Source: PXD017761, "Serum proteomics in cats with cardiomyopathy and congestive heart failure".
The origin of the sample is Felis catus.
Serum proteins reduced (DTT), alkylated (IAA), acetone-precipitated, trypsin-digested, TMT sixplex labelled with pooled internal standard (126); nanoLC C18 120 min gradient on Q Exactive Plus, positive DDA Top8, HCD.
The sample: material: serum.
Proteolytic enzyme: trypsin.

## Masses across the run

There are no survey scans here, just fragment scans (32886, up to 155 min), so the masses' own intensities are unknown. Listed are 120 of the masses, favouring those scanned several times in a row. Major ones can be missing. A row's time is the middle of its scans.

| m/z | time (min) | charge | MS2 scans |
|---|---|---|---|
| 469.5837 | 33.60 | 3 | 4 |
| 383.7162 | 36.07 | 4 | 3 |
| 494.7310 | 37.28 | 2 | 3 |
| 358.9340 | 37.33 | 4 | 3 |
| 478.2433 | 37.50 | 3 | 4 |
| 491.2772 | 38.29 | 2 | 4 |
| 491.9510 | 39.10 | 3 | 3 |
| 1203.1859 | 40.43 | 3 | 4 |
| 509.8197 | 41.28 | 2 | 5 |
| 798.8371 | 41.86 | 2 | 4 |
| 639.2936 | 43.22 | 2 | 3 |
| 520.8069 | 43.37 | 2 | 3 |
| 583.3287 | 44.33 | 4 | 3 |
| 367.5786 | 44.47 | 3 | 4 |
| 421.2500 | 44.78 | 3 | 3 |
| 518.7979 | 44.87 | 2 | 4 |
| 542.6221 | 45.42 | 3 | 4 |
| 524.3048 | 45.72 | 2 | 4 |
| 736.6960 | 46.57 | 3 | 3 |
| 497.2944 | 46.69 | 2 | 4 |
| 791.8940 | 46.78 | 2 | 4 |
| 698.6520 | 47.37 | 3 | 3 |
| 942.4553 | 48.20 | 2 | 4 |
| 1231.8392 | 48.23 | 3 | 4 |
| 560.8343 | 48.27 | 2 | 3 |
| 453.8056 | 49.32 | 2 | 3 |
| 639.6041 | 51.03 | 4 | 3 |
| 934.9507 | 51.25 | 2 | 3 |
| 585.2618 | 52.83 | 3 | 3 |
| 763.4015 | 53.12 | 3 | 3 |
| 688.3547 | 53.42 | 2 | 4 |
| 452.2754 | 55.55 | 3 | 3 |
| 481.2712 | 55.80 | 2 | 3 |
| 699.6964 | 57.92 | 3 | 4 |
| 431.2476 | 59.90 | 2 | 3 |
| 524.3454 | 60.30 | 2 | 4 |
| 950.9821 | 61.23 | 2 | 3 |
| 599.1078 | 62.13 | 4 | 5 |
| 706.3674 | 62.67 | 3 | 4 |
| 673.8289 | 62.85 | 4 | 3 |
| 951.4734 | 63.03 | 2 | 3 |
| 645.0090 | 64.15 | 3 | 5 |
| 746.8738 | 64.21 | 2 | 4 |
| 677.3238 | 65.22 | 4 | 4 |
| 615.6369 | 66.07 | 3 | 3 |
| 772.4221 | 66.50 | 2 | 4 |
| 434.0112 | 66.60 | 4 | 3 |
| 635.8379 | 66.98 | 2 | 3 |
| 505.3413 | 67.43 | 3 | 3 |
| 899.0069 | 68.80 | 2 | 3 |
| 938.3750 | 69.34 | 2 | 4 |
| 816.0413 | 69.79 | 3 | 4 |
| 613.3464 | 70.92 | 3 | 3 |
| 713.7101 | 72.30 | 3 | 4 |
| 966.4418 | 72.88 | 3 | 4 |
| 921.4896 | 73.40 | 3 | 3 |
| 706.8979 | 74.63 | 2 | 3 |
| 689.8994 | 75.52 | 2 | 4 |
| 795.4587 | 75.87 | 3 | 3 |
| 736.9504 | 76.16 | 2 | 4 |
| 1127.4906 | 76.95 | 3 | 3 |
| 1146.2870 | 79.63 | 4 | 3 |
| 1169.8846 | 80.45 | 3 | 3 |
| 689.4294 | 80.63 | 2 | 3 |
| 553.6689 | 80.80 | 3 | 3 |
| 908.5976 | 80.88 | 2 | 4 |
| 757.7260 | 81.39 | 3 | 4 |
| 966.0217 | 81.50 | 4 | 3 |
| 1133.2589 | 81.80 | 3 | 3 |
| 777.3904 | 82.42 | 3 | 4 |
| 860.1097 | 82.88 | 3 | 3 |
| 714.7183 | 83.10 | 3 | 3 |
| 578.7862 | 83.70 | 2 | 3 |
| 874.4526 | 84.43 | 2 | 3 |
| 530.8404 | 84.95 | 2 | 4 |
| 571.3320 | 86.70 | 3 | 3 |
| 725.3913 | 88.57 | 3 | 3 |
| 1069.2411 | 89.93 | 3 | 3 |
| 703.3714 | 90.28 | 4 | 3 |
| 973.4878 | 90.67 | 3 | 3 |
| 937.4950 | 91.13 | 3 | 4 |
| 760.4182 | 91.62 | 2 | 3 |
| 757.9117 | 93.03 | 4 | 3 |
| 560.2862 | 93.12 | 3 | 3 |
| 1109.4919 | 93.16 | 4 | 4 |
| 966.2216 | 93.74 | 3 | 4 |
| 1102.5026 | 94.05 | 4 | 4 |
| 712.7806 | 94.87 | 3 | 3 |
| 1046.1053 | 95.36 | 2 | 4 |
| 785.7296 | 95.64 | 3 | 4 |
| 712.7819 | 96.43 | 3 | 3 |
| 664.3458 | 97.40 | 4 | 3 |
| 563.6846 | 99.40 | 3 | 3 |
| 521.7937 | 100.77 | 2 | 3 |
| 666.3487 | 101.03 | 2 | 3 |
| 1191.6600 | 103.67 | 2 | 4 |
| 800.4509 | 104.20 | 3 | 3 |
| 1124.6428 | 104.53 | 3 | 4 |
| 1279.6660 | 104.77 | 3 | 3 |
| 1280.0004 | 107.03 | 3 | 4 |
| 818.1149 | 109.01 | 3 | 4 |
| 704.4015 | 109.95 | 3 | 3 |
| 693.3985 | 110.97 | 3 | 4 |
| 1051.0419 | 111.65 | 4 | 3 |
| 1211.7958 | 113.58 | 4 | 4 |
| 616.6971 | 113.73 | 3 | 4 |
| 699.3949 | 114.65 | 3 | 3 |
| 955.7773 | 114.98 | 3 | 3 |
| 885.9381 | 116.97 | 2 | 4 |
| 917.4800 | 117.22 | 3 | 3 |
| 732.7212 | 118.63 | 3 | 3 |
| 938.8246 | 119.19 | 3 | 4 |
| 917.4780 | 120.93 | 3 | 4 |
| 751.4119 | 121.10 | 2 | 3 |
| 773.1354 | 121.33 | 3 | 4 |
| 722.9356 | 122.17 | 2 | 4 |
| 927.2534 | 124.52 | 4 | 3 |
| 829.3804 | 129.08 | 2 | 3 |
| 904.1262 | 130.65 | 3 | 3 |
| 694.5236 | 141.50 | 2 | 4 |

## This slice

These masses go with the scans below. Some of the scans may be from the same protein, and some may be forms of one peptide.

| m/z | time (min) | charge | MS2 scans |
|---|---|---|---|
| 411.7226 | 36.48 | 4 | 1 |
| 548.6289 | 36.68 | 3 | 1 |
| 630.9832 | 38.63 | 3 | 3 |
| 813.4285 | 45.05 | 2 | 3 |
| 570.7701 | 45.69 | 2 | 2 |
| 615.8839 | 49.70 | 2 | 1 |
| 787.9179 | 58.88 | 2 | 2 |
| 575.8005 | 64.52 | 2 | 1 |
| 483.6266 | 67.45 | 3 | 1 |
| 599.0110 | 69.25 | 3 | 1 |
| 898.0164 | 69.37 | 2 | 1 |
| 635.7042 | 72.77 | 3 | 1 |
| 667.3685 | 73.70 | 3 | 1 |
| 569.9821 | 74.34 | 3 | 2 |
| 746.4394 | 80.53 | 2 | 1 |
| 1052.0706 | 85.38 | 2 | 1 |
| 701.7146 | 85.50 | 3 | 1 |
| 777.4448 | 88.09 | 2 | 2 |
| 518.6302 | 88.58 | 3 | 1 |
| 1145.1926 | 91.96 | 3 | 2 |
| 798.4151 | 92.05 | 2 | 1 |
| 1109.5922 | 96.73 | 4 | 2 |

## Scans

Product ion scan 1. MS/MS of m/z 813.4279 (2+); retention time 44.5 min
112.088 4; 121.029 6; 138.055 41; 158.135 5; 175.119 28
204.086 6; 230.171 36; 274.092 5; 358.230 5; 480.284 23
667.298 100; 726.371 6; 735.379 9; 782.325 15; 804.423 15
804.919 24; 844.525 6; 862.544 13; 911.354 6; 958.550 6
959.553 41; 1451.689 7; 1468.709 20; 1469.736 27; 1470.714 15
Leading candidate: [+229.1629]-QK[+229.1629]EN[+0.9840]GC[+57.0215]FQR
Assignment confidence: secure
Close rivals: nothing close
Matched peaks: y1 at 175.119 | y5 at 667.298 | y6 at 782.325 | y7 at 911.354 | b1 at 358.230 | b3 at 844.525 | b4 at 959.553 | b4²⁺ at 480.284 | b8²⁺ at 726.371 | precursor-H2O²⁺ at 804.423 | precursor-NH3²⁺ at 804.919 | imm(R-NH3) at 112.088 | whole tag at 230.171

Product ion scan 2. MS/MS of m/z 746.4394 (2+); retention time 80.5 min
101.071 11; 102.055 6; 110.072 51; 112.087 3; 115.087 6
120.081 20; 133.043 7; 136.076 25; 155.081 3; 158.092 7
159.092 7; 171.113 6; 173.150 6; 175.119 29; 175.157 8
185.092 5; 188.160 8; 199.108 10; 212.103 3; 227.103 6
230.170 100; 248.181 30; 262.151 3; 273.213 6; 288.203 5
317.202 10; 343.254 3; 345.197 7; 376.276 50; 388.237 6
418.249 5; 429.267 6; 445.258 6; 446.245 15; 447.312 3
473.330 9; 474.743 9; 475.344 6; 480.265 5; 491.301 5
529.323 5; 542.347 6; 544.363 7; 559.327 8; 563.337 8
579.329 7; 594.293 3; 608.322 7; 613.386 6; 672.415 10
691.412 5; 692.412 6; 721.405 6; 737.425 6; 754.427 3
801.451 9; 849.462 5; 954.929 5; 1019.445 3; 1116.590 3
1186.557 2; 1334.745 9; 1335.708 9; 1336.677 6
Leading candidate: [+229.1629]-SELLESLDK[+229.1629]
Assignment confidence: secure
Close rivals: nothing close
Matched peaks: y1 at 376.276 | y2 at 491.301 | y4 at 691.412 | b1 at 317.202 | b2 at 446.245 | b3 at 559.327 | b4 at 672.415 | b5 at 801.451 | b8 at 1116.590 | y8-H2O²⁺ at 579.329 | a2 at 418.249 | precursor-H2O²⁺ at 737.425 | imm(E) at 102.055 | whole tag at 230.170

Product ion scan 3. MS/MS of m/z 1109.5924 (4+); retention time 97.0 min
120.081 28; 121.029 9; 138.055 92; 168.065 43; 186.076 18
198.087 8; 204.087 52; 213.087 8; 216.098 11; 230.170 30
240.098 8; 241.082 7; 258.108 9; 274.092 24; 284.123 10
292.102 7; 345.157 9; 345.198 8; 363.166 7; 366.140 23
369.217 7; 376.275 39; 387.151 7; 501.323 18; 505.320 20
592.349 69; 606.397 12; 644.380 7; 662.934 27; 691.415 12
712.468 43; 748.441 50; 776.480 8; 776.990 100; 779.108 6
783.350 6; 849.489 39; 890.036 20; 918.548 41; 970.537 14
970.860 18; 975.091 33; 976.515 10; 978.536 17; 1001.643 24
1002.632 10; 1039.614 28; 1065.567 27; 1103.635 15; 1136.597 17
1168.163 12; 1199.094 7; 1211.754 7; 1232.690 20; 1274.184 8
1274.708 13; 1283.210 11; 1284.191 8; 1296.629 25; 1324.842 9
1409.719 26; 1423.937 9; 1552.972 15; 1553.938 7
Leading candidate: [+229.1629]-DTVVK[+229.1629]PLLVEPEGIEQEETFNTVLC[+57.0215]ASETGVSEK[+229.1629]
Assignment confidence: secure
Close rivals: nothing close
Matched peaks: y1 at 376.275 | y2 at 505.320 | y3 at 592.349 | y4 at 691.415 | y5 at 748.441 | y6 at 849.489 | y7 at 978.536 | y8 at 1065.567 | y9 at 1136.597 | y10 at 1296.629 | y11 at 1409.719 | b1 at 345.198 | b4 at 644.380 | b5 at 1001.643 | b5²⁺ at 501.323 | b7²⁺ at 606.397 | b8 at 1324.842 | b8²⁺ at 662.934 | b9 at 1423.937 | b9²⁺ at 712.468 | b10 at 1552.972 | b10²⁺ at 776.990 | b12²⁺ at 890.036 | b13²⁺ at 918.548 | b14²⁺ at 975.091 | b15²⁺ at 1039.614 | b16²⁺ at 1103.635 | b17²⁺ at 1168.163 | b18²⁺ at 1232.690 | b19²⁺ at 1283.210 | b19-H2O²⁺ at 1274.184 | b19-NH3²⁺ at 1274.708 | NT-H2O internal at 198.087 | NT internal at 216.098 | EQ-H2O internal at 240.098 | EQ internal at 258.108 | PEG internal at 284.123 | LC[+57.0215]A internal at 345.157 | TFN internal at 363.166 | EQE internal at 387.151 | imm(F) at 120.081 | whole tag at 230.170

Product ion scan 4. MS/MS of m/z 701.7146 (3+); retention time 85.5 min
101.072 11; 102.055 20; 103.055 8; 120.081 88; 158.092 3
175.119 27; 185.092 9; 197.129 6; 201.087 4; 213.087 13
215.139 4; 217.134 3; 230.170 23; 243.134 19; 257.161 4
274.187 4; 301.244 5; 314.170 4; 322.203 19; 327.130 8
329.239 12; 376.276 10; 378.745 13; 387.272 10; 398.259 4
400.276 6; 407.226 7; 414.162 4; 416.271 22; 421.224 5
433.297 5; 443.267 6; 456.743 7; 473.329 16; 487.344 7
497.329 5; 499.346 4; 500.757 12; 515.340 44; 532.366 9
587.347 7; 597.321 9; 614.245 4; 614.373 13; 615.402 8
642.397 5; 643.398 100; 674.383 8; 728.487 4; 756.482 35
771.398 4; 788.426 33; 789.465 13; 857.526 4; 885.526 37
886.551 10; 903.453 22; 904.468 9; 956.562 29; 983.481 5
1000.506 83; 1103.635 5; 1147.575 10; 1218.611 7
Leading candidate: [+229.1629]-VSVQLEAFPDNSAELVR
Assignment confidence: secure
Close rivals: nothing close
Matched peaks: y1 at 175.119 | y2 at 274.187 | y3 at 387.272 | y5 at 587.347 | y6 at 674.383 | y7 at 788.426 | y8 at 903.453 | y9 at 1000.506 | y9²⁺ at 500.757 | y10 at 1147.575 | y11 at 1218.611 | b1 at 329.239 | b2 at 416.271 | b3 at 515.340 | b4 at 643.398 | b5 at 756.482 | b6 at 885.526 | b7 at 956.562 | b8 at 1103.635 | y1-NH3 at 158.092 | y2-NH3 at 257.161 | y7-NH3 at 771.398 | y9-NH3 at 983.481 | b2-H2O at 398.259 | b3-H2O at 497.329 | a1 at 301.244 | a3 at 487.344 | a4 at 615.402 | a5 at 728.487 | a6 at 857.526 | PD-CO internal at 185.092 | EA internal at 201.087 | PD internal at 213.087 | LE-CO internal at 215.139 | LE internal at 243.134 | LEA internal at 314.170 | PDN internal at 327.130 | PDNS internal at 414.162 | PDNSAE internal at 614.245 | imm(Q) at 101.072 | imm(E) at 102.055 | imm(F) at 120.081 | whole tag at 230.170

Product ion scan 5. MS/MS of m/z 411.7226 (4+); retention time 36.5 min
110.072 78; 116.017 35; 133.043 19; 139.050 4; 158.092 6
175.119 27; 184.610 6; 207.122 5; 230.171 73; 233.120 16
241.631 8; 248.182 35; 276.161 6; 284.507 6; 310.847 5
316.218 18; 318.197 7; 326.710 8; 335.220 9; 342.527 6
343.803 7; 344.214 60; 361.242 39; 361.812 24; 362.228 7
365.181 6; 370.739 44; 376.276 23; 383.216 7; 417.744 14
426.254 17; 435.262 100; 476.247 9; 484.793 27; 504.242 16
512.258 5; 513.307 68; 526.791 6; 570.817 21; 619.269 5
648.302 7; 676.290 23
Leading candidate: [+229.1629]-NC[+57.0215]DGVEAHRK[+229.1629]
Assignment confidence: secure
Close rivals: nothing close
Matched peaks: y1 at 376.276 | y3²⁺ at 335.220 | y4²⁺ at 370.739 | y5²⁺ at 435.262 | y6²⁺ at 484.793 | y7²⁺ at 513.307 | y8²⁺ at 570.817 | b1 at 344.214 | b2 at 504.242 | b3 at 619.269 | b4 at 676.290 | y3-NH3²⁺ at 326.710 | y4-NH3²⁺ at 362.228 | y5-H2O²⁺ at 426.254 | a1 at 316.218 | a2 at 476.247 | imm(H) at 110.072 | imm(C(cam)) at 133.043 | whole tag at 230.171

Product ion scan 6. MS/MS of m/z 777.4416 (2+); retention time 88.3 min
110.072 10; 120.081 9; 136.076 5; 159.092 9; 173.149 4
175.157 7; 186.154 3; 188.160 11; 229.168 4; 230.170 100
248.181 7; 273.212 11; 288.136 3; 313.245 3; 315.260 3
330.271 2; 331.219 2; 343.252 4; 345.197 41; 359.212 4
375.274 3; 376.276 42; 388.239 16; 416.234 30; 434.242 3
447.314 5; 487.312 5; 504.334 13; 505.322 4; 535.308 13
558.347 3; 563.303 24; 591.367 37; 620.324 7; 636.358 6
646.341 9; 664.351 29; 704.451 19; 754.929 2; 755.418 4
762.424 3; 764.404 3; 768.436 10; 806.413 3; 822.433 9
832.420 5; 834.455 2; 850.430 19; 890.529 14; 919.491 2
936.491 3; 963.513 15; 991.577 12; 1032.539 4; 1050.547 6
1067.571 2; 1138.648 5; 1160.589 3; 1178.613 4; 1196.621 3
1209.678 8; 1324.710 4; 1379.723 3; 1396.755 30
Leading candidate: [+229.1629]-DAFTWLSQK[+229.1629]
Assignment confidence: secure
Close rivals: nothing close
Matched peaks: y1 at 376.276 | y2 at 504.334 | y3 at 591.367 | y4 at 704.451 | y5 at 890.529 | y6 at 991.577 | y7 at 1138.648 | y8 at 1209.678 | b1 at 345.197 | b2 at 416.234 | b3 at 563.303 | b4 at 664.351 | b5 at 850.430 | b6 at 963.513 | b7 at 1050.547 | b8 at 1178.613 | y2-NH3 at 487.312 | b4-H2O at 646.341 | b5-H2O at 832.420 | b7-H2O at 1032.539 | b8-H2O at 1160.589 | a2 at 388.239 | a3 at 535.308 | a4 at 636.358 | a5 at 822.433 | precursor-H2O²⁺ at 768.436 | TW internal at 288.136 | imm(F) at 120.081 | imm(W) at 159.092 | whole tag at 230.170

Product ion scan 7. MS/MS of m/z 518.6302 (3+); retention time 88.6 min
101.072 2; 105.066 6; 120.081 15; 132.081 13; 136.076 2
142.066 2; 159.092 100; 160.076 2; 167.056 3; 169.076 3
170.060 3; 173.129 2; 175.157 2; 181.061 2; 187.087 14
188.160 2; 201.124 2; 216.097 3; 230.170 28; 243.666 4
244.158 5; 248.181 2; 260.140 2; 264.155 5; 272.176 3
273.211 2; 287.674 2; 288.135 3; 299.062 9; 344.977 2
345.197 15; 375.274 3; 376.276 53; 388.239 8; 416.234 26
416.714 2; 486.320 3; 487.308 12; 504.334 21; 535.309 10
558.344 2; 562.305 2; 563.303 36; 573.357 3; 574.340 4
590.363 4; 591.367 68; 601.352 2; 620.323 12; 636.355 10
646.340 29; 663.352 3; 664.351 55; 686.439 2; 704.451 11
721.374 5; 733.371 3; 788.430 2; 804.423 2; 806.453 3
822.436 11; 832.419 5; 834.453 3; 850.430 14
Same neutral mass as scan 6, in a different charge state and at about the same time. Shared peaks include scan 6's b2, b3, b4, b5, y1, y2, y3 and y4.
Leading candidate: [+229.1629]-DAFTWLSQK[+229.1629]
Assignment confidence: secure
Close rivals: nothing close
Matched peaks: y1 at 376.276 | y2 at 504.334 | y3 at 591.367 | y4 at 704.451 | b1 at 345.197 | b2 at 416.234 | b3 at 563.303 | b4 at 664.351 | b5 at 850.430 | y2-NH3 at 487.308 | y2-NH3²⁺ at 244.158 | y3-H2O at 573.357 | y3-NH3 at 574.340 | y3-NH3²⁺ at 287.674 | y4-H2O at 686.439 | b4-H2O at 646.340 | b5-H2O at 832.419 | a2 at 388.239 | a3 at 535.309 | a4 at 636.355 | a5 at 822.436 | LS-CO internal at 173.129 | LS internal at 201.124 | SQ internal at 216.097 | TW-CO internal at 260.140 | TW internal at 288.135 | imm(Q) at 101.072 | imm(F) at 120.081 | imm(W) at 159.092 | whole tag at 230.170

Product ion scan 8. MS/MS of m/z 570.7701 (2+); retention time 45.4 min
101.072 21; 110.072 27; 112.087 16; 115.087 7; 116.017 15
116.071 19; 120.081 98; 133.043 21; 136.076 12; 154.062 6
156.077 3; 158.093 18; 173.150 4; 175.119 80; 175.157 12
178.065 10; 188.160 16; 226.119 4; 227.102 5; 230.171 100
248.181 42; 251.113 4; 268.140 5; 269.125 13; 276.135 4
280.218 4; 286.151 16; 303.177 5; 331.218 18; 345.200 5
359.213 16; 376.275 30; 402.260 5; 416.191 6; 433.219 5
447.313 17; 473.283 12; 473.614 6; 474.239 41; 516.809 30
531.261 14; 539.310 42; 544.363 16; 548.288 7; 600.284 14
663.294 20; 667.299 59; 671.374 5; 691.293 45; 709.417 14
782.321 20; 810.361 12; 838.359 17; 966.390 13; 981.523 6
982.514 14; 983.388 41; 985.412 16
Compared with scan 1, the neutral mass is about 485.32 Da lighter. Shared peaks include that scan's y1, y5 and y6. Shifted by that mass: that scan's b3 to 359.213 (b1 here), b4 to 474.239 (b2 here).
Leading candidate: [+229.1629]-EN[+0.9840]GC[+57.0215]FQR
Assignment confidence: secure
Close rivals: nothing close
Matched peaks: y1 at 175.119 | y2 at 303.177 | y5 at 667.299 | y6 at 782.321 | b1 at 359.213 | b2 at 474.239 | b3 at 531.261 | b4 at 691.293 | b5 at 838.359 | y1-NH3 at 158.093 | y2-NH3 at 286.151 | y3-NH3 at 433.219 | a1 at 331.218 | a4 at 663.294 | a5 at 810.361 | imm(Q) at 101.072 | imm(R-NH3) at 112.087 | imm(F) at 120.081 | imm(C(cam)) at 133.043 | whole tag at 230.171

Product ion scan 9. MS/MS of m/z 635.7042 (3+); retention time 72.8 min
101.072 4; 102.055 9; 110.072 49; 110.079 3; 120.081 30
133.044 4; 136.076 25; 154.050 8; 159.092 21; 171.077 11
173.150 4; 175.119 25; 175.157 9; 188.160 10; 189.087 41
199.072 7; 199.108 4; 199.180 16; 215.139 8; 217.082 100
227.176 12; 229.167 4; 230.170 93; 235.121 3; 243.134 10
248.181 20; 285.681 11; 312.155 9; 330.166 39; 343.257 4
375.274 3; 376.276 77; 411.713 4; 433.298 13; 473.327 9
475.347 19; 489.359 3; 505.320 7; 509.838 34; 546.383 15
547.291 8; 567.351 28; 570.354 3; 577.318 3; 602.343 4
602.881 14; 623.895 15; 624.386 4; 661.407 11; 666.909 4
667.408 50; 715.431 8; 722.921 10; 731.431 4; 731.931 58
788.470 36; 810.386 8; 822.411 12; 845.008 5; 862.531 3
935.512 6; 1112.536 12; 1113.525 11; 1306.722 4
Leading candidate: SELLESLDK[+229.1629]DAVK[+229.1629]
Assignment confidence: secure
Close rivals: nothing close
Matched peaks: y1 at 376.276 | y2 at 475.347 | y3 at 546.383 | y4 at 661.407 | y5²⁺ at 509.838 | y6²⁺ at 567.351 | y7²⁺ at 623.895 | y8²⁺ at 667.408 | y9²⁺ at 731.931 | y10²⁺ at 788.470 | y11²⁺ at 845.008 | b2 at 217.082 | b3 at 330.166 | y9-H2O²⁺ at 722.921 | b2-H2O at 199.072 | b3-H2O at 312.155 | a2 at 189.087 | LL-CO internal at 199.180 | EL-CO internal at 215.139 | LL internal at 227.176 | EL internal at 243.134 | imm(E) at 102.055 | whole tag at 230.170

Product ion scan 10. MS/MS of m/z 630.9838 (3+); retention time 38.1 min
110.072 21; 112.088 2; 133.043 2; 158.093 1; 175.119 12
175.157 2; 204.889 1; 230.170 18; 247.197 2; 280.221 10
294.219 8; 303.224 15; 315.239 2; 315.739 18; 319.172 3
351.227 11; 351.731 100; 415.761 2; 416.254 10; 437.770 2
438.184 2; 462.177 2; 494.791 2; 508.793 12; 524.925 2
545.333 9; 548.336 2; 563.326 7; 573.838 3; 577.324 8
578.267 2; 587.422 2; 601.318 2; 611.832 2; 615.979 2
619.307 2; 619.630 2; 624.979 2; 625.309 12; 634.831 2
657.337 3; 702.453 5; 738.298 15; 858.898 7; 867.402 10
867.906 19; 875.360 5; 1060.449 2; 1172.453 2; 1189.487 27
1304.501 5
Leading candidate: [+229.1629]-K[+229.1629]N[+0.9840]EANHC[+57.0215]VC[+57.0215]GSR
Assignment confidence: secure
Close rivals: nothing close
Matched peaks: y1 at 175.119 | y3 at 319.172 | y5 at 578.267 | y6 at 738.298 | y7 at 875.360 | y7²⁺ at 438.184 | y9 at 1060.449 | y10 at 1189.487 | y11 at 1304.501 | b1 at 587.422 | b1²⁺ at 294.219 | b2 at 702.453 | b2²⁺ at 351.731 | b3²⁺ at 416.254 | b5²⁺ at 508.793 | b6²⁺ at 577.324 | b7²⁺ at 657.337 | b11²⁺ at 858.898 | y1-NH3 at 158.093 | y4-NH3 at 462.177 | y10-NH3 at 1172.453 | precursor-H2O³⁺ at 624.979 | precursor-NH3³⁺ at 625.309 | imm(H) at 110.072 | imm(R-NH3) at 112.088 | imm(C(cam)) at 133.043 | whole tag at 230.170

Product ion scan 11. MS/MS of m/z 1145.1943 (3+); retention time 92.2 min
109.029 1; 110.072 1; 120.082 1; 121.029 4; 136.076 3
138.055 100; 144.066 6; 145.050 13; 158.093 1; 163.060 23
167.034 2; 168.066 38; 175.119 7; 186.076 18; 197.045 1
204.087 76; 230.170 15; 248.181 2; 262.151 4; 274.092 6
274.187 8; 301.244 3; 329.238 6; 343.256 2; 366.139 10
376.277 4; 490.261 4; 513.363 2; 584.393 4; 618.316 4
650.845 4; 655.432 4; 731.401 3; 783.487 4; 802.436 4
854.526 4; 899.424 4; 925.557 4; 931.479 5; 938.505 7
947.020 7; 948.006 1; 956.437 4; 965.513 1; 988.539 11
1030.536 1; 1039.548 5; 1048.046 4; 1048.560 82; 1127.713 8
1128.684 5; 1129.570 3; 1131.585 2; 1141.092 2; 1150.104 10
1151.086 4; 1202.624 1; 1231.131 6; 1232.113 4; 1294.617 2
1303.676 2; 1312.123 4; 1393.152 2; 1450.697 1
Leading candidate: [+229.1629]-VN[+1540.5285]FTATVEALQSEVR
Assignment confidence: probable
Close rivals: nothing close
Matched peaks: y1 at 175.119 | y2 at 274.187 | y4 at 490.261 | y5 at 618.316 | y6 at 731.401 | y7 at 802.436 | y8 at 931.479 | y9 at 1030.536 | y10 at 1131.585 | y11 at 1202.624 | y12 at 1303.676 | b1 at 329.238 | y1-NH3 at 158.093 | a1 at 301.244 | HexNAc fragment at 138.055 | HexNAc fragment at 144.066 | HexNAc-2H2O at 168.066 | HexNAc-H2O at 186.076 | HexNAc at 204.087 | HexHexNAc at 366.139 | Y0²⁺ at 947.020 | Y1²⁺ at 1048.560 | Y2²⁺ at 1150.104 | Y3²⁺ at 1231.131 | Y5²⁺ at 1393.152 | imm(F) at 120.082 | whole tag at 230.170

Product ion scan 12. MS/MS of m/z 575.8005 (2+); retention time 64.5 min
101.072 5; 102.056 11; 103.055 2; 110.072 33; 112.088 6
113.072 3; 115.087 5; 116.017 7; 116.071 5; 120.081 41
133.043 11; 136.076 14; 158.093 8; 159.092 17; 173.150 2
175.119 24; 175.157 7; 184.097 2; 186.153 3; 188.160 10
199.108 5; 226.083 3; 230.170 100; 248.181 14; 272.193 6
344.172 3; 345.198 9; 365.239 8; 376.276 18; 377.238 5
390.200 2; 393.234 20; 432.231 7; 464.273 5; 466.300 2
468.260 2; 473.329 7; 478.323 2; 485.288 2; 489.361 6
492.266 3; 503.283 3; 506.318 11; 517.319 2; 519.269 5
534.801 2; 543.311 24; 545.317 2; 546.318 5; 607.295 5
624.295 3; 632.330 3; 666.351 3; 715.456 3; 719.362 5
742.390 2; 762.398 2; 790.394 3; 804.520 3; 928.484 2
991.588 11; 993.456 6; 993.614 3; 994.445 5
Leading candidate: [+229.1629]-C[+57.0215]LESAWR
Assignment confidence: probable
Close rivals: nothing close
Matched peaks: y1 at 175.119 | y3 at 432.231 | y4 at 519.269 | b1 at 390.200 | b2 at 503.283 | b3 at 632.330 | b4 at 719.362 | b5 at 790.394 | y1-NH3 at 158.093 | y2-NH3 at 344.172 | a5 at 762.398 | imm(E) at 102.056 | imm(R-NH3) at 112.088 | imm(C(cam)) at 133.043 | imm(W) at 159.092 | whole tag at 230.170

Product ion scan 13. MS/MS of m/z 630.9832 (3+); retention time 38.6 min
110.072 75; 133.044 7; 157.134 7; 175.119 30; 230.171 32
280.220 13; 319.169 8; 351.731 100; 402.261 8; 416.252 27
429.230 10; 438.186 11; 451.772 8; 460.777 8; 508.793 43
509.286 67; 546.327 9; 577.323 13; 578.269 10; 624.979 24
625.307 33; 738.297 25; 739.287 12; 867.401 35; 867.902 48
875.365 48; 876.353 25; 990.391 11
Same precursor as scan 10. Shared peaks include scan 10's b5²⁺, b6²⁺, y1, y3, y5, y6, y7 and y7²⁺.
Leading candidate: [+229.1629]-K[+229.1629]N[+0.9840]EANHC[+57.0215]VC[+57.0215]GSR
Assignment confidence: secure
Close rivals: nothing close
Matched peaks: y1 at 175.119 | y3 at 319.169 | y5 at 578.269 | y6 at 738.297 | y7 at 875.365 | y7²⁺ at 438.186 | b2²⁺ at 351.731 | b3²⁺ at 416.252 | b4²⁺ at 451.772 | b5²⁺ at 508.793 | b6²⁺ at 577.323 | precursor-H2O³⁺ at 624.979 | precursor-NH3³⁺ at 625.307 | imm(H) at 110.072 | imm(C(cam)) at 133.044 | whole tag at 230.171

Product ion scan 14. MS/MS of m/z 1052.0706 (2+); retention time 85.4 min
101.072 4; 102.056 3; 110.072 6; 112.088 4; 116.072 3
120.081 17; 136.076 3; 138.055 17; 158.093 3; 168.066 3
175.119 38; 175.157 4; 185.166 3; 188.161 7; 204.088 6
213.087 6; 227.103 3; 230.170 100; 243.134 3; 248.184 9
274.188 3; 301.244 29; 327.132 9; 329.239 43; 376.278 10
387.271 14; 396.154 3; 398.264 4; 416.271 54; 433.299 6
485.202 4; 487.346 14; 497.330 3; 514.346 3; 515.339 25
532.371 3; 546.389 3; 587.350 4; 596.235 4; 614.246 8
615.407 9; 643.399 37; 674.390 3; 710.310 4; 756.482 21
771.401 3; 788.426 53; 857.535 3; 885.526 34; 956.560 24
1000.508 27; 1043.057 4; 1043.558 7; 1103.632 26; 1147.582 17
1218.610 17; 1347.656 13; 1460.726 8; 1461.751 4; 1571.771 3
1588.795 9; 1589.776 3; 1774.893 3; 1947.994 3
Same neutral mass as scan 4, at another charge and at about the same time. Recurring here: that scan's y2, y3, y5, y6, y7, y9, y10 and y11.
Leading candidate: [+229.1629]-VSVQLEAFPDNSAELVR
Assignment confidence: secure
Close rivals: nothing close
Matched peaks: y1 at 175.119 | y2 at 274.188 | y3 at 387.271 | y5 at 587.350 | y6 at 674.390 | y7 at 788.426 | y9 at 1000.508 | y10 at 1147.582 | y11 at 1218.610 | y12 at 1347.656 | y13 at 1460.726 | y14 at 1588.795 | y16 at 1774.893 | b1 at 329.239 | b2 at 416.271 | b3 at 515.339 | b4 at 643.399 | b5 at 756.482 | b6 at 885.526 | b7 at 956.560 | b8 at 1103.632 | y1-NH3 at 158.093 | y7-NH3 at 771.401 | y14-NH3 at 1571.771 | b2-H2O at 398.264 | b3-H2O at 497.330 | a1 at 301.244 | a3 at 487.346 | a4 at 615.407 | a6 at 857.535 | precursor-H2O²⁺ at 1043.057 | precursor-NH3²⁺ at 1043.558 | PD internal at 213.087 | LE internal at 243.134 | PDN internal at 327.132 | PDNSA internal at 485.202 | PDNSAE internal at 614.246 | imm(Q) at 101.072 | imm(E) at 102.056 | imm(R-NH3) at 112.088 | imm(F) at 120.081 | whole tag at 230.170

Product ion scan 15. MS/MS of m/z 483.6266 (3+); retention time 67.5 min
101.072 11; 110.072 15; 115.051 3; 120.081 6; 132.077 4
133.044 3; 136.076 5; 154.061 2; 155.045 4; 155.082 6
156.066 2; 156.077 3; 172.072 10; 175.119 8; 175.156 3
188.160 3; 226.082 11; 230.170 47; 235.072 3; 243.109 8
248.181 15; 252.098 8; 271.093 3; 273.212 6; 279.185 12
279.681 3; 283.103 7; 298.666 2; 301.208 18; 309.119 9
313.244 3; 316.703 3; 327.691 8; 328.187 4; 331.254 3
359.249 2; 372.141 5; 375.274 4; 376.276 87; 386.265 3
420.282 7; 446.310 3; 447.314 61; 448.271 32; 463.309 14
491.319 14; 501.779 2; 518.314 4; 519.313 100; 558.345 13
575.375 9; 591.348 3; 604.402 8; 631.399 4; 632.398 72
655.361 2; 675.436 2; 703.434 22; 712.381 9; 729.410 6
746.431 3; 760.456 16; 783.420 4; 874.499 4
Leading candidate: [+229.1629]-AFALAGNQAK[+229.1629]
Assignment confidence: secure
Close rivals: nothing close
Matched peaks: y1 at 376.276 | y2 at 447.314 | y3 at 575.375 | y5 at 746.431 | b1 at 301.208 | b3 at 519.313 | b4 at 632.398 | b5 at 703.434 | b6 at 760.456 | b7 at 874.499 | y1-NH3 at 359.249 | y3-NH3 at 558.345 | y5-NH3 at 729.410 | a1 at 273.212 | a2 at 420.282 | a3 at 491.319 | a4 at 604.402 | a5 at 675.436 | GN internal at 172.072 | NQ internal at 243.109 | imm(Q) at 101.072 | imm(F) at 120.081 | whole tag at 230.170

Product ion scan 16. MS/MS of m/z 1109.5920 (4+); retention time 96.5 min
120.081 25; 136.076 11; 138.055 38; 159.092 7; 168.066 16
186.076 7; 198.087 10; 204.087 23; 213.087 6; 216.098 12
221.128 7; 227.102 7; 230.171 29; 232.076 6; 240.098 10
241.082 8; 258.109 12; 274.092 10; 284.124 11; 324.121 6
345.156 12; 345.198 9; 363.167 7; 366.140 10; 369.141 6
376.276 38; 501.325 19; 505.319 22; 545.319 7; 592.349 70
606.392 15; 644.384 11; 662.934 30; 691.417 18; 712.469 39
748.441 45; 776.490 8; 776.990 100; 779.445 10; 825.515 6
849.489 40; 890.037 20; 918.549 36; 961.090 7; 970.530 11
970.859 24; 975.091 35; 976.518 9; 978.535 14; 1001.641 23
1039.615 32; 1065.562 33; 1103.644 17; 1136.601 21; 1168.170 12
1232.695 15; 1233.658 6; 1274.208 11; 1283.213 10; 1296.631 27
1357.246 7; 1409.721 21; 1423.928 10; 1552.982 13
The same precursor as scan 3. Recurring here: that scan's y4, y5, y6, y7, y8, y9, y10 and y11.
Leading candidate: [+229.1629]-DTVVK[+229.1629]PLLVEPEGIEQEETFNTVLC[+57.0215]ASETGVSEK[+229.1629]
Assignment confidence: secure
Close rivals: nothing close
Matched peaks: y1 at 376.276 | y2 at 505.319 | y3 at 592.349 | y4 at 691.417 | y5 at 748.441 | y6 at 849.489 | y7 at 978.535 | y8 at 1065.562 | y9 at 1136.601 | y10 at 1296.631 | y11 at 1409.721 | b1 at 345.198 | b3 at 545.319 | b4 at 644.384 | b5 at 1001.641 | b5²⁺ at 501.325 | b7²⁺ at 606.392 | b8²⁺ at 662.934 | b9 at 1423.928 | b9²⁺ at 712.469 | b10 at 1552.982 | b10²⁺ at 776.990 | b11²⁺ at 825.515 | b12²⁺ at 890.037 | b13²⁺ at 918.549 | b14²⁺ at 975.091 | b15²⁺ at 1039.615 | b16²⁺ at 1103.644 | b17²⁺ at 1168.170 | b18²⁺ at 1232.695 | b19²⁺ at 1283.213 | b19-H2O²⁺ at 1274.208 | NT-H2O internal at 198.087 | NT internal at 216.098 | EP internal at 227.102 | C[+57.0215]A internal at 232.076 | EQ-H2O internal at 240.098 | EQ internal at 258.109 | PEG internal at 284.124 | TFN-H2O internal at 345.156 | TFN internal at 363.167 | imm(F) at 120.081 | whole tag at 230.171

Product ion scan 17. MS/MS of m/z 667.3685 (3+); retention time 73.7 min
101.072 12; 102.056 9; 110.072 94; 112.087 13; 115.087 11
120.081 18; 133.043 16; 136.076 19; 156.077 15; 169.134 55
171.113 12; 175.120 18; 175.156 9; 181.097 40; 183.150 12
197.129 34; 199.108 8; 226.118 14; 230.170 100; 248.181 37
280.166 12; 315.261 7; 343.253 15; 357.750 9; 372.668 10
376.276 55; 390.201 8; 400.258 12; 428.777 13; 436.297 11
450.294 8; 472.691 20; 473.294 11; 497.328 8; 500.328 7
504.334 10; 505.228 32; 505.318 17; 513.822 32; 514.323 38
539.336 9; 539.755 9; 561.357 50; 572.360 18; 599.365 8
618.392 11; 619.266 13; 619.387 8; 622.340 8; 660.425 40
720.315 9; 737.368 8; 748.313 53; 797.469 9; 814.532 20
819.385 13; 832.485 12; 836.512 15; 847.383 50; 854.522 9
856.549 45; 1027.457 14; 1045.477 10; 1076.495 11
Leading candidate: [+229.1629]-C[+57.0215]N[+0.9840]NEVPTVPVVGQK[+229.1629]
Assignment confidence: probable
Close rivals: nothing close
Matched peaks: y1 at 376.276 | y2 at 504.334 | y3 at 561.357 | y4 at 660.425 | y6 at 856.549 | y6²⁺ at 428.777 | b1 at 390.201 | b2 at 505.228 | b3 at 619.266 | b4 at 748.313 | b5 at 847.383 | b7 at 1045.477 | a4 at 720.315 | a5 at 819.385 | imm(Q) at 101.072 | imm(E) at 102.056 | imm(C(cam)) at 133.043 | whole tag at 230.170

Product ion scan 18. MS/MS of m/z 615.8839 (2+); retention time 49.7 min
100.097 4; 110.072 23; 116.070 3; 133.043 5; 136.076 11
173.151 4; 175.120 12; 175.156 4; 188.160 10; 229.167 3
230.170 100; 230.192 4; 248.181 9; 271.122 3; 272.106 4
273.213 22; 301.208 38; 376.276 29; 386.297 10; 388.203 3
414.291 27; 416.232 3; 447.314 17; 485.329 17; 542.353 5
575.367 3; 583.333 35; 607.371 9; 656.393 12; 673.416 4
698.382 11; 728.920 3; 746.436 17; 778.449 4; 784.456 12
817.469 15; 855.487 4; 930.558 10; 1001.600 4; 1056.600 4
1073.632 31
Compared with scan 15, the neutral mass is about 218.10 Da lighter. Shared peaks include scan 15's b1, y1, y2, y3 and y5. Moved by the same mass: that scan's b4 to 414.291 (b2 here), b5 to 485.329 (b3 here), b6 to 542.353 (b4 here), b7 to 656.393 (b5 here).
Leading candidate: [+229.1629]-ALAGNQAK[+229.1629]
Assignment confidence: secure
Close rivals: nothing close
Matched peaks: y1 at 376.276 | y2 at 447.314 | y3 at 575.367 | y5 at 746.436 | y6 at 817.469 | y7 at 930.558 | b1 at 301.208 | b2 at 414.291 | b3 at 485.329 | b4 at 542.353 | b5 at 656.393 | b6 at 784.456 | b7 at 855.487 | a1 at 273.213 | a2 at 386.297 | precursor-NH3²⁺ at 607.371 | whole tag at 230.170

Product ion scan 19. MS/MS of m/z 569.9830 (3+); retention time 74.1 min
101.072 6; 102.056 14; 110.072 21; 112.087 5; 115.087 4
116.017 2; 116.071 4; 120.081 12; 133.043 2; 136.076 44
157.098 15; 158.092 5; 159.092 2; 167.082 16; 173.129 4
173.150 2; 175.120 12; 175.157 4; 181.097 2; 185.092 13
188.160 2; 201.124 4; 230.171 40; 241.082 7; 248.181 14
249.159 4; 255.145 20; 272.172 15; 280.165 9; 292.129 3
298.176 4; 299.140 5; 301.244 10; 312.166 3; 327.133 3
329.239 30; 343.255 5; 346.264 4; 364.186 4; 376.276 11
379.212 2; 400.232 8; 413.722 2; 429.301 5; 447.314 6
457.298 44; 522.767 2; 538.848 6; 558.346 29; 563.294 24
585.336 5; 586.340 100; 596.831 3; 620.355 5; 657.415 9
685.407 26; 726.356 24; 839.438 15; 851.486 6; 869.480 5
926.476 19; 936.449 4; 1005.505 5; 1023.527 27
Leading candidate: [+229.1629]-VQEVPSLYYQPR
Assignment confidence: secure
Close rivals: nothing close
Matched peaks: y1 at 175.120 | y2 at 272.172 | y3 at 400.232 | y4 at 563.294 | y5 at 726.356 | y6 at 839.438 | y7 at 926.476 | y8 at 1023.527 | b1 at 329.239 | b2 at 457.298 | b3 at 586.340 | b4 at 685.407 | y1-NH3 at 158.092 | y2-NH3 at 255.145 | b6-H2O at 851.486 | a1 at 301.244 | a2 at 429.301 | a3 at 558.346 | a4 at 657.415 | PS-CO internal at 157.098 | PS-H2O internal at 167.082 | SL-CO internal at 173.129 | PS internal at 185.092 | SL internal at 201.124 | PSL-H2O internal at 280.165 | YQ internal at 292.129 | PSL internal at 298.176 | YY-CO internal at 299.140 | YY internal at 327.133 | SLY internal at 364.186 | imm(Q) at 101.072 | imm(E) at 102.056 | imm(R-NH3) at 112.087 | imm(Y) at 136.076 | whole tag at 230.171

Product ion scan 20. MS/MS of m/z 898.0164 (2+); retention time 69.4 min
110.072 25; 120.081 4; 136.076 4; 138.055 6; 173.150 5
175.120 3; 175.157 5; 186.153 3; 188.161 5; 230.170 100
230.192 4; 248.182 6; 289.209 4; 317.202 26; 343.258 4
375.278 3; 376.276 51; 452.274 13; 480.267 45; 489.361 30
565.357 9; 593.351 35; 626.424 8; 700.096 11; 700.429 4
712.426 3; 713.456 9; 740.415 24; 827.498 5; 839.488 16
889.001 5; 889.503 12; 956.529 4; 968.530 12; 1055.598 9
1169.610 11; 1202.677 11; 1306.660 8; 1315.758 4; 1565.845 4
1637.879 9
Leading candidate: [+229.1629]-SYIFVENSHIK[+229.1629]
Assignment confidence: secure
Close rivals: nothing close
Matched peaks: y1 at 376.276 | y2 at 489.361 | y3 at 626.424 | y4 at 713.456 | y5 at 827.498 | y6 at 956.529 | y7 at 1055.598 | y8 at 1202.677 | y9 at 1315.758 | b1 at 317.202 | b2 at 480.267 | b3 at 593.351 | b4 at 740.415 | b5 at 839.488 | b6 at 968.530 | b8 at 1169.610 | b9 at 1306.660 | a1 at 289.209 | a2 at 452.274 | a3 at 565.357 | a4 at 712.426 | precursor-H2O²⁺ at 889.001 | precursor-NH3²⁺ at 889.503 | imm(H) at 110.072 | imm(F) at 120.081 | imm(Y) at 136.076 | whole tag at 230.170

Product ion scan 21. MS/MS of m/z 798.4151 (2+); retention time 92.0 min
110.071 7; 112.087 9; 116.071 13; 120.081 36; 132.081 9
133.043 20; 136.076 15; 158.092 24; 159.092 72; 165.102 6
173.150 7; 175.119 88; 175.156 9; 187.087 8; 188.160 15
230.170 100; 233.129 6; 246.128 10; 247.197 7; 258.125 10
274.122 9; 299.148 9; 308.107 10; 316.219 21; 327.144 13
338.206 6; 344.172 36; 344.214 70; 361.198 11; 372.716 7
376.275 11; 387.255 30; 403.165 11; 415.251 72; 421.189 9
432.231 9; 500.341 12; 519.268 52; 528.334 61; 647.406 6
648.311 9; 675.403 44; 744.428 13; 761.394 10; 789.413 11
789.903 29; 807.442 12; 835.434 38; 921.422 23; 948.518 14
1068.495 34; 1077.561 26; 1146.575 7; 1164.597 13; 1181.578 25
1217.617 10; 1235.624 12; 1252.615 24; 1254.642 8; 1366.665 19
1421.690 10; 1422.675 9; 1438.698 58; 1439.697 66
Compared with scan 12, the neutral mass is about 445.23 Da heavier. The peaks in common include scan 12's y1, y3 and y4. Shifted by that mass: scan 12's b1 to 835.434 (b5 here), b2 to 948.518 (b6 here), b3 to 1077.561 (b7 here), b4 to 1164.597 (b8 here), b5 to 1235.624 (b9 here).
Leading candidate: [+229.1629]-NALFC[+57.0215]LESAWR
Assignment confidence: secure
Close rivals: nothing close
Matched peaks: y1 at 175.119 | y2 at 361.198 | y3 at 432.231 | y4 at 519.268 | y5 at 648.311 | y6 at 761.394 | y7 at 921.422 | y8 at 1068.495 | y9 at 1181.578 | y10 at 1252.615 | b1 at 344.214 | b2 at 415.251 | b3 at 528.334 | b4 at 675.403 | b5 at 835.434 | b6 at 948.518 | b7 at 1077.561 | b8 at 1164.597 | b9 at 1235.624 | y1-NH3 at 158.092 | y2-NH3 at 344.172 | b8-H2O at 1146.575 | b9-H2O at 1217.617 | a1 at 316.219 | a2 at 387.255 | a3 at 500.341 | a4 at 647.406 | a5 at 807.442 | precursor-H2O²⁺ at 789.413 | precursor-NH3²⁺ at 789.903 | C[+57.0215]L-CO internal at 246.128 | AW internal at 258.125 | C[+57.0215]L internal at 274.122 | FC[+57.0215] internal at 308.107 | C[+57.0215]LE internal at 403.165 | LFC[+57.0215] internal at 421.189 | imm(R-NH3) at 112.087 | imm(F) at 120.081 | imm(C(cam)) at 133.043 | imm(W) at 159.092 | whole tag at 230.170

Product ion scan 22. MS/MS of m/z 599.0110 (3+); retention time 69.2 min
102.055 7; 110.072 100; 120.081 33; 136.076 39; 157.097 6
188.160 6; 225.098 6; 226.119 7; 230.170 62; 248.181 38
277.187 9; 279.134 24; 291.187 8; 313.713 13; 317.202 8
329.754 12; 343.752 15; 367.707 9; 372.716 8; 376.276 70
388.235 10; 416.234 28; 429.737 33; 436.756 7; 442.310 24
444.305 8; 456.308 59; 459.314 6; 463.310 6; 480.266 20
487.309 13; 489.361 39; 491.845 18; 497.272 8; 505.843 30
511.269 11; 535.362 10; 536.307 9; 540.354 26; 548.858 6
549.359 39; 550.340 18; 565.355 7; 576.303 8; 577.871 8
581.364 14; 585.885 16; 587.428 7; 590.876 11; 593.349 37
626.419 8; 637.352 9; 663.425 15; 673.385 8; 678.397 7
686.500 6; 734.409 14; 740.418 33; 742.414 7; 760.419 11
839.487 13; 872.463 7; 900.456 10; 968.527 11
Same neutral mass as scan 20, at another charge and at about the same time. Shared peaks include that scan's b2, b3, b4, b5, b6, y1, y2 and y3.
Leading candidate: [+229.1629]-SYIFVENSHIK[+229.1629]
Assignment confidence: secure
Close rivals: nothing close
Matched peaks: y1 at 376.276 | y2 at 489.361 | y3 at 626.419 | y3²⁺ at 313.713 | b1 at 317.202 | b2 at 480.266 | b3 at 593.349 | b4 at 740.418 | b5 at 839.487 | b6 at 968.527 | a3 at 565.355 | imm(E) at 102.055 | imm(H) at 110.072 | imm(F) at 120.081 | imm(Y) at 136.076 | whole tag at 230.170

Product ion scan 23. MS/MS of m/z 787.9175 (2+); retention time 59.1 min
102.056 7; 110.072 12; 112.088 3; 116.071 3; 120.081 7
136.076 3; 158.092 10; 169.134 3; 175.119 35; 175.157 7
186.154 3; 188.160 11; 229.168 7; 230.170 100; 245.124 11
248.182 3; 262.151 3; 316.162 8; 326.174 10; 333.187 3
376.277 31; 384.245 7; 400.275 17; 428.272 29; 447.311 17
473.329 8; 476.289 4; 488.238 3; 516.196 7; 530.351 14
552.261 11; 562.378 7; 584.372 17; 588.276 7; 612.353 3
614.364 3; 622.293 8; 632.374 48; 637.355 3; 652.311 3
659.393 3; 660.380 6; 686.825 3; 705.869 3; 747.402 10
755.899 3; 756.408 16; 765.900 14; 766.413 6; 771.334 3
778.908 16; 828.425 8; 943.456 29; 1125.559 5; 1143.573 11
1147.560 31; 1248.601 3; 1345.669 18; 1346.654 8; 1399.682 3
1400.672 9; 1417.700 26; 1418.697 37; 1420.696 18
Leading candidate: [+229.1629]-PTPSSEDLSVASR
Assignment confidence: secure
Close rivals: nothing close
Matched peaks: y1 at 175.119 | y2 at 262.151 | y3 at 333.187 | y6 at 632.374 | y7 at 747.402 | y11 at 1147.560 | y12 at 1248.601 | b2 at 428.272 | b4 at 612.353 | b6 at 828.425 | b7 at 943.456 | b9 at 1143.573 | y1-NH3 at 158.092 | y2-NH3 at 245.124 | y3-NH3 at 316.162 | y6-H2O at 614.364 | b9-H2O at 1125.559 | a2 at 400.275 | precursor-H2O²⁺ at 778.908 | PSSED internal at 516.196 | imm(E) at 102.056 | imm(R-NH3) at 112.088 | whole tag at 230.170

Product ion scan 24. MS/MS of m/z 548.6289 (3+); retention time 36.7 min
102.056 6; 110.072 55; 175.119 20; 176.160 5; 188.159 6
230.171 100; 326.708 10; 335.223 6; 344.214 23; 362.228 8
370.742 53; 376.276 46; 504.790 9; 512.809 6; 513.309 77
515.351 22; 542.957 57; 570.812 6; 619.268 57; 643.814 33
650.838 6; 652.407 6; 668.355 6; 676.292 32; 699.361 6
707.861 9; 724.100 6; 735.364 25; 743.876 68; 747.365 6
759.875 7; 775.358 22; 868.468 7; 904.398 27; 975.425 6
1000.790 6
The same neutral mass as scan 5, in a different charge state and at about the same time. Recurring here: that scan's b1, b3, b4, y1, y3²⁺, y4²⁺, y7²⁺ and y8²⁺.
Leading candidate: [+229.1629]-NC[+57.0215]DGVEAHRK[+229.1629]
Assignment confidence: secure
Close rivals: nothing close
Matched peaks: y1 at 376.276 | y3²⁺ at 335.223 | y4²⁺ at 370.742 | y7²⁺ at 513.309 | y8²⁺ at 570.812 | y9²⁺ at 650.838 | b1 at 344.214 | b3 at 619.268 | b4 at 676.292 | b5 at 775.358 | b6 at 904.398 | b7 at 975.425 | y2-NH3 at 515.351 | y3-NH3 at 652.407 | y3-NH3²⁺ at 326.708 | y4-NH3²⁺ at 362.228 | y7-NH3²⁺ at 504.790 | a5 at 747.365 | precursor-NH3³⁺ at 542.957 | imm(E) at 102.056 | imm(H) at 110.072 | whole tag at 230.171

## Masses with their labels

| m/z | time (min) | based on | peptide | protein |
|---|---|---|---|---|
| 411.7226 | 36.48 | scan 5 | [+229.1629]-NC[+57.0215]DGVEAHRK[+229.1629] | PZP |
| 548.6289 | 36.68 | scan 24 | [+229.1629]-NC[+57.0215]DGVEAHRK[+229.1629] | PZP |
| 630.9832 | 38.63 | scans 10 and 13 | [+229.1629]-K[+229.1629]N[+0.9840]EANHC[+57.0215]VC[+57.0215]GSR | PZP |
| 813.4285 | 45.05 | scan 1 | [+229.1629]-QK[+229.1629]EN[+0.9840]GC[+57.0215]FQR | PZP |
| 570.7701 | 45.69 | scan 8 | [+229.1629]-EN[+0.9840]GC[+57.0215]FQR | PZP |
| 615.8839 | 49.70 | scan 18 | [+229.1629]-ALAGNQAK[+229.1629] | PZP |
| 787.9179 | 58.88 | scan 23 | [+229.1629]-PTPSSEDLSVASR | PZP |
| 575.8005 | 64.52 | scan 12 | [+229.1629]-C[+57.0215]LESAWR | PZP |
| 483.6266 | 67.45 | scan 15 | [+229.1629]-AFALAGNQAK[+229.1629] | PZP |
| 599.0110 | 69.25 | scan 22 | [+229.1629]-SYIFVENSHIK[+229.1629] | PZP |
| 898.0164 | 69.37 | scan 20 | [+229.1629]-SYIFVENSHIK[+229.1629] | PZP |
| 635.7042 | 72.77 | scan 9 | SELLESLDK[+229.1629]DAVK[+229.1629] | PZP |
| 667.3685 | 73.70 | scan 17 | [+229.1629]-C[+57.0215]N[+0.9840]NEVPTVPVVGQK[+229.1629] | PZP |
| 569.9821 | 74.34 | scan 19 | [+229.1629]-VQEVPSLYYQPR | PZP |
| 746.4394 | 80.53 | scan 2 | [+229.1629]-SELLESLDK[+229.1629] | PZP |
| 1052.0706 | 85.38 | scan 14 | [+229.1629]-VSVQLEAFPDNSAELVR | PZP |
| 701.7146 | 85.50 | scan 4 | [+229.1629]-VSVQLEAFPDNSAELVR | PZP |
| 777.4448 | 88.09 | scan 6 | [+229.1629]-DAFTWLSQK[+229.1629] | PZP |
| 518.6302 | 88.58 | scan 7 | [+229.1629]-DAFTWLSQK[+229.1629] | PZP |
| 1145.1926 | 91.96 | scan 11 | [+229.1629]-VN[+1540.5285]FTATVEALQSEVR | PZP |
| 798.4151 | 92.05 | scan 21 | [+229.1629]-NALFC[+57.0215]LESAWR | PZP |
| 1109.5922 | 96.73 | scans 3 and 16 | [+229.1629]-DTVVK[+229.1629]PLLVEPEGIEQEETFNTVLC[+57.0215]ASETGVSEK[+229.1629] | PZP |

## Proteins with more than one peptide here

- Scans 1, 2, 3, 4, 5, 6, 7, 8, 9, 10, 11, 12, 13, 14, 15, 16, 17, 18, 19, 20, 21, 22, 23 and 24: 18 peptides of Pregnancy zone protein-like (PZP, A0ABI7YCX2). These scans cover residues 831-859, 875-937, 1061-1089, 1130-1140, 1161-1170, 1172-1184, 1197-1208, 1229-1241 and 1360-1369 of its 1485 residues.